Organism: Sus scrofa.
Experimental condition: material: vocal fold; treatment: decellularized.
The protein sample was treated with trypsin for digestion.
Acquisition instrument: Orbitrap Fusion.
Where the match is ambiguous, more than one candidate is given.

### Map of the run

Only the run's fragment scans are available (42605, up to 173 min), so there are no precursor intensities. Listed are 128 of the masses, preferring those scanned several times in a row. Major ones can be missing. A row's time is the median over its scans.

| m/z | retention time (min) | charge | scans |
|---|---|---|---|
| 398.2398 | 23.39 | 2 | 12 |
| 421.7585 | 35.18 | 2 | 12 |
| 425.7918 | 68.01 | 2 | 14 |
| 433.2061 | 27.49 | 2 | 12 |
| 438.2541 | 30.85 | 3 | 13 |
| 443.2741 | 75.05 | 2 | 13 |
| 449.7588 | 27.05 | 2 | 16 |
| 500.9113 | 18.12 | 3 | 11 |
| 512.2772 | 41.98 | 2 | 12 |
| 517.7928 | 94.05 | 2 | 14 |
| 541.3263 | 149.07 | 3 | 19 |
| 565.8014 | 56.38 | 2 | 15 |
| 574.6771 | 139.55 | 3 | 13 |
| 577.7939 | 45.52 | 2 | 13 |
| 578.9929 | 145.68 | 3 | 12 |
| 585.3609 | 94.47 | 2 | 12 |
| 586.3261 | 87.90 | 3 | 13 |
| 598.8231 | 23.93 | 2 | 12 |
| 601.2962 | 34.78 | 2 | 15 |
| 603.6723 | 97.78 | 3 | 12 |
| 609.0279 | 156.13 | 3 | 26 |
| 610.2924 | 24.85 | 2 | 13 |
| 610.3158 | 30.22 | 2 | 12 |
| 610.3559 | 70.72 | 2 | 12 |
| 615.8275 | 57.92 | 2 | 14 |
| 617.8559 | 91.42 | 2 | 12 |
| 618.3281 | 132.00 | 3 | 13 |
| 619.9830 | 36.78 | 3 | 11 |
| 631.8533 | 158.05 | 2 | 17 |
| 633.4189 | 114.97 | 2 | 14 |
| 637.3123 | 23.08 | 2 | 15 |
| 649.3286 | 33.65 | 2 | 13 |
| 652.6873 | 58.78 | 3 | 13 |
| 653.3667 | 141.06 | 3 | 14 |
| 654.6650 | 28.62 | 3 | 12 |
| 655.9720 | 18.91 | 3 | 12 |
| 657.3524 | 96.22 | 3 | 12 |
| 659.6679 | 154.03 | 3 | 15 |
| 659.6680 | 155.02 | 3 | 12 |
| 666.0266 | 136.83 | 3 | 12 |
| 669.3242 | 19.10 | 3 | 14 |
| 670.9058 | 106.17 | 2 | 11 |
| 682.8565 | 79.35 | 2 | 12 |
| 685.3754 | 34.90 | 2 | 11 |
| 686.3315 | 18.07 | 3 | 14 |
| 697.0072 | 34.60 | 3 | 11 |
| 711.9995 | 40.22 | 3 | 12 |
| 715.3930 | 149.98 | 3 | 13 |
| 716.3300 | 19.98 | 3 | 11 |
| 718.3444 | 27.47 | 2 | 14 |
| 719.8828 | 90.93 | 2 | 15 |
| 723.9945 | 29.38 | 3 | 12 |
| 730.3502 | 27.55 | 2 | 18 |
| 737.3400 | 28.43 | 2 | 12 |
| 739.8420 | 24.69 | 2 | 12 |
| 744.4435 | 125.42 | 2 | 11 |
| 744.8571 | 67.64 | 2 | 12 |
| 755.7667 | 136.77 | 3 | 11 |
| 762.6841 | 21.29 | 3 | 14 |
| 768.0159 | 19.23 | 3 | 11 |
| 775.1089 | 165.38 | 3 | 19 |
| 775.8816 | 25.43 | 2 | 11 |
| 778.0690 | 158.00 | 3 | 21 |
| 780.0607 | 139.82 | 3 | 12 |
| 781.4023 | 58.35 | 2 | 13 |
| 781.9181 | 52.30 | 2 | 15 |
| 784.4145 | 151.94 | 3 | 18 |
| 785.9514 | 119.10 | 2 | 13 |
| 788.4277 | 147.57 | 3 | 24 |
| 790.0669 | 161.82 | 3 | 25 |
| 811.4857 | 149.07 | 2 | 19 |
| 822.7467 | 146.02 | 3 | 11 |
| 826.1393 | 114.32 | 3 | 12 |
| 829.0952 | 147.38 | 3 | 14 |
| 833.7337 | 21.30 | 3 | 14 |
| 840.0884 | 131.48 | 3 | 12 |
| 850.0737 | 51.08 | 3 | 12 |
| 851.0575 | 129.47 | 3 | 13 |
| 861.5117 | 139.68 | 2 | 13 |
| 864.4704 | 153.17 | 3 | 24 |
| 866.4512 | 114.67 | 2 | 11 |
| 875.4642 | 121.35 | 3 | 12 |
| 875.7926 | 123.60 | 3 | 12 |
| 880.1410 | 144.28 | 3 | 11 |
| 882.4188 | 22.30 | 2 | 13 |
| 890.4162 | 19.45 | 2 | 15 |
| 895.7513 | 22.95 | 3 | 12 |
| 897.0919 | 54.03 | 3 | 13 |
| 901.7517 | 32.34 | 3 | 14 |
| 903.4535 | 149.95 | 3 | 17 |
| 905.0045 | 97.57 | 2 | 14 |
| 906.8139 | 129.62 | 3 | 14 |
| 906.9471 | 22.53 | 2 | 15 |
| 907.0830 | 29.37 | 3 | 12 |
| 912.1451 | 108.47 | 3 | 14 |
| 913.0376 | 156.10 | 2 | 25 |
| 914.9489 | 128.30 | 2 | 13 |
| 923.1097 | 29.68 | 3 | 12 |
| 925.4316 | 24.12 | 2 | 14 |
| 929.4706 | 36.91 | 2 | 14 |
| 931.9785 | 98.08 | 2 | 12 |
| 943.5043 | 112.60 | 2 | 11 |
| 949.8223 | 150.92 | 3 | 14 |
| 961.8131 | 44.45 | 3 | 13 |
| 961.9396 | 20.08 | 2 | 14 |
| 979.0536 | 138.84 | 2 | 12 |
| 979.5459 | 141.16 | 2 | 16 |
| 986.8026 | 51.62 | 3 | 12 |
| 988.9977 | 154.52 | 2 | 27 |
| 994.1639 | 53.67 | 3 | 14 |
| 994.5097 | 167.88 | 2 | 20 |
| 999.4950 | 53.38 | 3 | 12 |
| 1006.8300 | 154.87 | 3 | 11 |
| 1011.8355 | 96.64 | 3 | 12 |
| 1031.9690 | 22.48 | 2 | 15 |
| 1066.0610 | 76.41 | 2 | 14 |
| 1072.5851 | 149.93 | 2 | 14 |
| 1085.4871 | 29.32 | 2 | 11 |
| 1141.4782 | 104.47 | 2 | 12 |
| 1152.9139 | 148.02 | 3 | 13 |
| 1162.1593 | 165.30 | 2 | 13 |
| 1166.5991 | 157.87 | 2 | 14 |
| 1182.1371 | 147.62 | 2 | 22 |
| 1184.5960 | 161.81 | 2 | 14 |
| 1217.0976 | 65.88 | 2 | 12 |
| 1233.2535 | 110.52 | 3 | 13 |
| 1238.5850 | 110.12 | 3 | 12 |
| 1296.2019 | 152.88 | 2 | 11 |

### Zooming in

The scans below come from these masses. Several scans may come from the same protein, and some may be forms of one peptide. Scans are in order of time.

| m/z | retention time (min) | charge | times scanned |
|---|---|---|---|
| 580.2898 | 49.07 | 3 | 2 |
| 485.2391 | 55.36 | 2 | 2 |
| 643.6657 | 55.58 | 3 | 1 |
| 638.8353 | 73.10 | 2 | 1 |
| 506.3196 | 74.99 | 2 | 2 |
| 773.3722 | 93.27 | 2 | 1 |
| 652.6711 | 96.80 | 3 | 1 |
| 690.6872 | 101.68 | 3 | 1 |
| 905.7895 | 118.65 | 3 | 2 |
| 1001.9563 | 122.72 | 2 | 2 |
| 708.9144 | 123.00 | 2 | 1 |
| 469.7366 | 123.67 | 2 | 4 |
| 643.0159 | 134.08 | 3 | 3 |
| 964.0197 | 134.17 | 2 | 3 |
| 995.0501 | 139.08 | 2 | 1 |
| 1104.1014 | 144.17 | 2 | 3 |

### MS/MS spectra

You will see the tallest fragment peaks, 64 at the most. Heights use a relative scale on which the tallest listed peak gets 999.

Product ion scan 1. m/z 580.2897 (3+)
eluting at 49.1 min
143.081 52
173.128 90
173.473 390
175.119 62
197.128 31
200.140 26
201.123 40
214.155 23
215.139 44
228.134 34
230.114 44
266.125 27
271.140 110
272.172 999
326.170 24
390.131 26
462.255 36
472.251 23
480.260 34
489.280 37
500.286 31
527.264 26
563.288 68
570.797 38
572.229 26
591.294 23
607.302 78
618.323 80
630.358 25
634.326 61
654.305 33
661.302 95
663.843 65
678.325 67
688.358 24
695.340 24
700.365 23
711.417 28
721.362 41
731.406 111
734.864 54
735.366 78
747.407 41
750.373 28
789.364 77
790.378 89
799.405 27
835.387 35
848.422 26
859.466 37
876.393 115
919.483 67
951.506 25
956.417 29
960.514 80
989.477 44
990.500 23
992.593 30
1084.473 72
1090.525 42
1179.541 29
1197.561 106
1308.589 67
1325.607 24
Peptide call: AAQIGAHTLSGAC(cm)LDPR [0.99]
Protein: a variant or close relative of Electron transfer flavoprotein-ubiquinone oxidoreductase, mitochondrial (ETFDH, P55931)
Peak labels:
272.172 y2
876.393 y8
271.140 b3
661.302 y5
173.128 internal LS-CO
790.378 y15-NH3++
735.366 y14++ 13C
789.364 y7
678.325 y13++
175.119 y1
734.864 y14++
143.081 b2
989.477 y9
215.139 internal TL
1090.525 y10
201.123 internal LS
197.128 internal TL-H2O
500.286 y4
266.125 internal GAH
326.170 internal LDP
990.500 b11-NH3

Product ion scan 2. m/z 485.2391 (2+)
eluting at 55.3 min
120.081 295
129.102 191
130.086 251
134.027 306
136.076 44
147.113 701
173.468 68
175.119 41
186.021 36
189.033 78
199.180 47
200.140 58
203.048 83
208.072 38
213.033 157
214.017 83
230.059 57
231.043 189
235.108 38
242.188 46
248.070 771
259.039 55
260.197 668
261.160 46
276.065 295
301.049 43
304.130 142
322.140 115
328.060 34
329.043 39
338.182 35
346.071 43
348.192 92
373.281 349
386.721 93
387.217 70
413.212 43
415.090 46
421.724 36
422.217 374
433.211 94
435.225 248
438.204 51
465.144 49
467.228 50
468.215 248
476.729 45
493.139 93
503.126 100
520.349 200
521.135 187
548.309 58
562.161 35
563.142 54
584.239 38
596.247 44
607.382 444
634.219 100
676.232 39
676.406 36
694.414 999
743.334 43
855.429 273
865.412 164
Peptide call: NC(cm)SSFLIK [0.99]
Protein: Large ribosomal subunit protein eL28 (A0A8D0IKI1)
Peak labels:
694.414 y6
248.070 a2
147.113 y1
260.197 y2
607.382 y5
373.281 y3
120.081 immonium F
276.065 b2
855.429 y7
130.086 y1-NH3
435.225 internal SSFL
520.349 y4
129.102 y1-H2O
304.130 internal SSF-H2O
322.140 internal SSF
348.192 internal SFL
259.039 b2-NH3
242.188 y2-H2O
261.160 internal FL
476.729 parent-NH3++
346.071 b3-NH3
235.108 internal SF
676.406 y6-H2O

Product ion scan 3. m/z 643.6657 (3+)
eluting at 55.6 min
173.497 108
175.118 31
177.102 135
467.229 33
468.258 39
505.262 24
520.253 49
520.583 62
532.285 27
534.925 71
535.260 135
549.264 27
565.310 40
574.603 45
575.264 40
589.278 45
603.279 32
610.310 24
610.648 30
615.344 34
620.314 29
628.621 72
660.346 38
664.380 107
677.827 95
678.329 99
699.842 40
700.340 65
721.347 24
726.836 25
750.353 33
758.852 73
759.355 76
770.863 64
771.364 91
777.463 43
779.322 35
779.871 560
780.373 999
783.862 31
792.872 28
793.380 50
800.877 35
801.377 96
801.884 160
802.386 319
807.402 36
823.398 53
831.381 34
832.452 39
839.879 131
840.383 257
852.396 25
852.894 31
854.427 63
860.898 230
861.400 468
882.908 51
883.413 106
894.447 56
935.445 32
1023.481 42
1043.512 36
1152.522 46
Peptide call: RVPDPVLEESFQQTQR [0.99]
Protein: Periplakin (PPL, F1RK90)
Peak labels:
780.373 y13-NH3++
779.871 y13-H2O++
664.380 b6
894.447 y7
1152.522 y9
777.463 b7
1023.481 y8
565.310 b5
468.258 b4
660.346 y5
807.402 y6
175.118 y1
532.285 y4

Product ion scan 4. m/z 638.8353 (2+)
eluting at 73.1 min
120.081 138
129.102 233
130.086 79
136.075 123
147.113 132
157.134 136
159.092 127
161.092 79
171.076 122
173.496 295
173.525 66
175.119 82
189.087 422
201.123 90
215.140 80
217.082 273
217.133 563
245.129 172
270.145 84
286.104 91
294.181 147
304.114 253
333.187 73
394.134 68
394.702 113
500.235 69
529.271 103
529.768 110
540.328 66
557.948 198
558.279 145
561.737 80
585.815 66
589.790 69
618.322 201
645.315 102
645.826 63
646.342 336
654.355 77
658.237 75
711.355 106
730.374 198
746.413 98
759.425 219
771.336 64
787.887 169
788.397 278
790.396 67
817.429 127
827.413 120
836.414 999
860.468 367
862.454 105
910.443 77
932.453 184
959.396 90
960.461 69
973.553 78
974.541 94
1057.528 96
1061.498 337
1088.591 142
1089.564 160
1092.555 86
Peptide call: TSDLTLGDIVDK [0.99]
Protein: Peroxisomal bifunctional enzyme (EHHADH, A0A4X1UJ95)
Peak labels:
189.087 b2
860.468 y8
646.342 y6
304.114 b3
129.102 y1-H2O
759.425 y7
1088.591 y10
147.113 y1
171.076 b2-H2O
286.104 b3-H2O
161.092 a2
130.086 y1-NH3
973.553 y9
500.235 b5-H2O

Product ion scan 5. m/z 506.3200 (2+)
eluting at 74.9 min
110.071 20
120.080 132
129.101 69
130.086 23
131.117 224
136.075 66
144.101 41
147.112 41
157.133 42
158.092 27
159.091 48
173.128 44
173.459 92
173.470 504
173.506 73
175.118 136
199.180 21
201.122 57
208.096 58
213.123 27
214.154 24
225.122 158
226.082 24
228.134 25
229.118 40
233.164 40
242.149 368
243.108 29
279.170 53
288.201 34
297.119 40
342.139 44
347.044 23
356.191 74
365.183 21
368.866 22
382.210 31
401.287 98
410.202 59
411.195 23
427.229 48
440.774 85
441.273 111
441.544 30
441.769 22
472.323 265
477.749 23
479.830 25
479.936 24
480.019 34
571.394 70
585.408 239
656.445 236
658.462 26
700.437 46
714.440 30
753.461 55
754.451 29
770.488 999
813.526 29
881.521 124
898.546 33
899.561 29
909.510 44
Peptide call: LQNALALLR [0.99]
Protein: Peroxisomal bifunctional enzyme (EHHADH, A0A4X1UJ95)
Peak labels:
770.488 y7
242.149 b2
472.323 y4
585.408 y5
656.445 y6
225.122 b2-NH3
175.118 y1
881.521 y8-NH3
401.287 y3
356.191 b3
410.202 b4-NH3
753.461 y7-NH3
427.229 b4
288.201 y2
898.546 y8
243.108 internal QN
158.092 y1-NH3
214.154 a2

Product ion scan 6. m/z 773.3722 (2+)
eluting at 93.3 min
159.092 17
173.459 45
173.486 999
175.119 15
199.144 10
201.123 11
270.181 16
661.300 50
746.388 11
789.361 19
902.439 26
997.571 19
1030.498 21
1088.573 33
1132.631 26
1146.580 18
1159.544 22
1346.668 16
Peptide call: LSWEQLQPC(cm)LDR [0.90]
Protein: L-fucose kinase (A0A8D0QM25)
Peak labels:
661.300 y5
902.439 y7
1159.544 y9
1030.498 y8
789.361 y6
159.092 immonium W
175.119 y1
201.123 b2

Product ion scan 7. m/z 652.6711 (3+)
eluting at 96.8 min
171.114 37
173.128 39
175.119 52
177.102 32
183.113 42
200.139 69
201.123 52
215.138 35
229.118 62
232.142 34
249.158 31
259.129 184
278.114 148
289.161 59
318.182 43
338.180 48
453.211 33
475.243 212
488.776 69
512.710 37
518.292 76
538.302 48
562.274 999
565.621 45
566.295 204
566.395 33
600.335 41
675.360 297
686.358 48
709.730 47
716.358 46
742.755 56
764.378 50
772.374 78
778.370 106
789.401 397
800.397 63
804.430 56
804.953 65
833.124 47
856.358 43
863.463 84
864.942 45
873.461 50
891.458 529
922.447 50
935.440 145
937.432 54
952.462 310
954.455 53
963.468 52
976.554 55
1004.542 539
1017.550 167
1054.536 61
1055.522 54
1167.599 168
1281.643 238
Peptide call: LDSLHPDLIYNISWNR [0.99]
Protein: Coronin (A0A8D1S4H1)
Peak labels:
562.274 y4
1004.542 b9
891.458 b8
789.401 y6
952.462 y7
675.360 y5
1281.643 b11
475.243 y3
566.295 b5
1167.599 b10
278.114 internal YN
935.440 y7-NH3
778.370 b7
863.463 a8
772.374 y6-NH3
229.118 b2
289.161 y2
175.119 y1
201.123 a2
873.461 b8-H2O
764.378 y12++
338.180 y5++
538.302 a5
716.358 internal PDLIYN
453.211 internal DSLH

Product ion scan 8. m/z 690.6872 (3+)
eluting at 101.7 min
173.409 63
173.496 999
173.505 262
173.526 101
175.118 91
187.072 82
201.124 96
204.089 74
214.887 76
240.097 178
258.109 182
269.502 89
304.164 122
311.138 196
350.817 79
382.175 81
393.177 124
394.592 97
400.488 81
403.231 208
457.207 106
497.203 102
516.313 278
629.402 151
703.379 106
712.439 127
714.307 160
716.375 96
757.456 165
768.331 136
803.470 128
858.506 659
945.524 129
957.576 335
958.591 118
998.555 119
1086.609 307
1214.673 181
Peptide call: EQAADAQAAQEVTQLLVER [0.99]
Protein: AP-3 complex subunit delta-1 (AP3D1, A0A8D1QL62)
Peak labels:
858.506 y7
957.576 y8
1086.609 y9
516.313 y4
403.231 y3
311.138 b3-H2O
258.109 b2
1214.673 y10
240.097 b2-H2O
757.456 y6
714.307 b7
629.402 y5
768.331 b8-NH3
304.164 y2
497.203 b5-H2O
201.124 internal VT
175.118 y1
187.072 internal AD
382.175 b4-H2O

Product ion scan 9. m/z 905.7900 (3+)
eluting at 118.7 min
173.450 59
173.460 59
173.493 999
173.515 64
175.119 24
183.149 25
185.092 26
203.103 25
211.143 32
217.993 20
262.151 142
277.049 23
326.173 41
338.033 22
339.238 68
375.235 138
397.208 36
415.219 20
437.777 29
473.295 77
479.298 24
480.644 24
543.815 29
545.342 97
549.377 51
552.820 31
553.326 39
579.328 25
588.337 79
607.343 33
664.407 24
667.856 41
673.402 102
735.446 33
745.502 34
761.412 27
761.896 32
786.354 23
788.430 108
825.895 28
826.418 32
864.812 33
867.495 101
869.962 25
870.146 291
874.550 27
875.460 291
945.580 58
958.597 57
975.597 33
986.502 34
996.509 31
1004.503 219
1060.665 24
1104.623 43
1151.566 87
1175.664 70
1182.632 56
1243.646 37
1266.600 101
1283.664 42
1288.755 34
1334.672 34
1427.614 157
Peptide call: ETPLKPLPVEALC(cm)DFESDQGLISR [0.99]
Protein: Periplakin (PPL, F1RK90)
Peak labels:
875.460 y8
1004.503 y9
1427.614 y12
262.151 y2
375.235 y3
788.430 y7
673.402 y6
1266.600 y11
545.342 y5
1151.566 y10
588.337 b11++
1175.664 b11
339.238 internal PLK
549.377 internal PLKPL
1104.623 b10
326.173 internal PVE
553.326 b10++ 13C
397.208 internal PVEA
1288.755 b12
986.502 y9-H2O
975.597 b9
607.343 internal PLPVEA
211.143 internal PL
552.820 b10++
543.815 b10-H2O++
203.103 a2
579.328 b11-H2O++
183.149 internal PL-CO
175.119 y1
479.298 b9-H2O++
277.049 internal C(cm)D

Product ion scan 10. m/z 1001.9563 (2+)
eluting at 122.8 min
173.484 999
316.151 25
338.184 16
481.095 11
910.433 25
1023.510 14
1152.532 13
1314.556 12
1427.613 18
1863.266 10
Peptide call: SLDLFNC(cm)EITNLEDYR [0.90]
Protein: Acidic leucine-rich nuclear phosphoprotein 32 family member (ANP32E, A0A4X1SHE0)
Peak labels:
316.151 b3
910.433 y7
1427.613 y11
338.184 y2
1023.510 y8
1152.532 y9

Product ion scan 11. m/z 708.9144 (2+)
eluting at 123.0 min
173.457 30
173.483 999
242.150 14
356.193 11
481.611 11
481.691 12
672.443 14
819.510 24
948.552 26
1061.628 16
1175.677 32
Peptide call: LQNLEFALSLLR [0.90]
Protein: Periplakin (PPL, F1RK90)
Peak labels:
1175.677 y10
948.552 y8
819.510 y7
1061.628 y9
672.443 y6
242.150 b2
356.193 b3

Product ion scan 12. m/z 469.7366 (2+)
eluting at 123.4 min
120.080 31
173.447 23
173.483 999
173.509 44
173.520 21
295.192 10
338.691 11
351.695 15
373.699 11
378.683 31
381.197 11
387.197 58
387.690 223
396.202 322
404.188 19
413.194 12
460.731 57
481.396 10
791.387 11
Peptide call: no confident match

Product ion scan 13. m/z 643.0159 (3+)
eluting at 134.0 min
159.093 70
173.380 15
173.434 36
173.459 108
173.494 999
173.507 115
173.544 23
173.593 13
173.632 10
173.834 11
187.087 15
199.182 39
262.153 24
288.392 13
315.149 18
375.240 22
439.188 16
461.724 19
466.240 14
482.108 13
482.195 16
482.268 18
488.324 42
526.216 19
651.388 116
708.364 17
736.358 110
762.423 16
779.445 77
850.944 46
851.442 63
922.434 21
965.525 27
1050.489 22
Peptide call: LLPPEDSPLWQYLLSR [0.90]
Protein: Catechol O-methyltransferase domain-containing protein 1 (COMTD1, A0A287A5M5)
Peak labels:
651.388 y5
779.445 y6
159.093 immonium W
851.442 y14++ 13C
850.944 y14++
488.324 y4
199.182 a2
965.525 y7
262.153 y2
375.240 y3
526.216 internal PPEDS
762.423 y6-NH3
439.188 internal PPED

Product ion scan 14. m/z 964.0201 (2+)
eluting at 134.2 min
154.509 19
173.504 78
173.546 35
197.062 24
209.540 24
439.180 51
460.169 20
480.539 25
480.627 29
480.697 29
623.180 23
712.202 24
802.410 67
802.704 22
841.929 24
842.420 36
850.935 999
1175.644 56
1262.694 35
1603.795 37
Peptide call: LLPPEDSPLWQYLLSR [0.90]
Protein: Catechol O-methyltransferase domain-containing protein 1 (COMTD1, A0A287A5M5)
Peak labels:
850.935 y14++
802.410 y13++
1175.644 y9
439.180 internal PPED
1603.795 y13
842.420 y14-NH3++
1262.694 y10
841.929 y14-H2O++

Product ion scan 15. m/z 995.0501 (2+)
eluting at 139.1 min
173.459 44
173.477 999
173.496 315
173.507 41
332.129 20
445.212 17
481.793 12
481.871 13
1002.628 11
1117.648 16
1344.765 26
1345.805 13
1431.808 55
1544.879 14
Peptide call: IGC(cm)LLSGGLDSSLVAATLLK [0.90]
Protein: Asparagine synthetase [glutamine-hydrolyzing] (A0A480HJT1)
Peak labels:
1431.808 y15
1344.765 y14
332.129 b3
445.212 b4
1117.648 y11
1544.879 y16
1002.628 y10

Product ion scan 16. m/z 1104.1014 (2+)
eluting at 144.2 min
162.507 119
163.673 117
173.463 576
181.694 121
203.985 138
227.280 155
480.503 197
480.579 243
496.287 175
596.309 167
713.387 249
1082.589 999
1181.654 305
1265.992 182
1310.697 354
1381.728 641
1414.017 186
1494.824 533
Peptide call: EALAQTVLAEVPTQLVSYFK [0.90]
Protein: Copine-1 (CPNE1, A0A8D1B0L8)
Peak labels:
1082.589 y9
1381.728 y12
1494.824 y13
1310.697 y11
1181.654 y10
713.387 b7
596.309 b6-H2O

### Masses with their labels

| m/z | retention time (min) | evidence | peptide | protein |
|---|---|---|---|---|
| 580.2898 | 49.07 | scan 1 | AAQIGAHTLSGAC(cm)LDPR | a variant or close relative of ETFDH |
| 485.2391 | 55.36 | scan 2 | NC(cm)SSFLIK | Large ribosomal subunit protein eL28 (A0A8D0IKI1) |
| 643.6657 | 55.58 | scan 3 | RVPDPVLEESFQQTQR | PPL |
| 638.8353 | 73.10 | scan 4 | TSDLTLGDIVDK | EHHADH |
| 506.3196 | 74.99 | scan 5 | LQNALALLR | EHHADH |
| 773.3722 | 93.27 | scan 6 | LSWEQLQPC(cm)LDR | L-fucose kinase (A0A8D0QM25) |
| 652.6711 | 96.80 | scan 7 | LDSLHPDLIYNISWNR | Coronin (A0A8D1S4H1) |
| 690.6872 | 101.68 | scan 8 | EQAADAQAAQEVTQLLVER | AP3D1 |
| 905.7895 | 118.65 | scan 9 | ETPLKPLPVEALC(cm)DFESDQGLISR | PPL |
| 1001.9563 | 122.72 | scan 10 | SLDLFNC(cm)EITNLEDYR | ANP32E |
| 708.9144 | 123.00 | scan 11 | LQNLEFALSLLR | PPL |
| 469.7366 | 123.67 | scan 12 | no label | - |
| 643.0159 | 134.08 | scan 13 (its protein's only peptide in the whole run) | LLPPEDSPLWQYLLSR | COMTD1 (rests on one peptide) |
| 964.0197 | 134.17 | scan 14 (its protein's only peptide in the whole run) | LLPPEDSPLWQYLLSR | COMTD1 (rests on one peptide) |
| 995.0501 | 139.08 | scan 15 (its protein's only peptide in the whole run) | IGC(cm)LLSGGLDSSLVAATLLK | Asparagine synthetase [glutamine-hydrolyzing] (A0A480HJT1) (rests on one peptide) |
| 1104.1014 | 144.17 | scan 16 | EALAQTVLAEVPTQLVSYFK | CPNE1 |

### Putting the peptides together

- Scans 3, 9 and 11: 3 peptides of Periplakin (PPL, F1RK90). These scans cover residues 566-589, 1027-1038 and 1109-1124 of its 1925 residues.
- Scans 4 and 5: 2 peptides of Peroxisomal bifunctional enzyme (EHHADH, A0A4X1UJ95). These scans cover residues 7-15 and 71-82 of its 723 residues.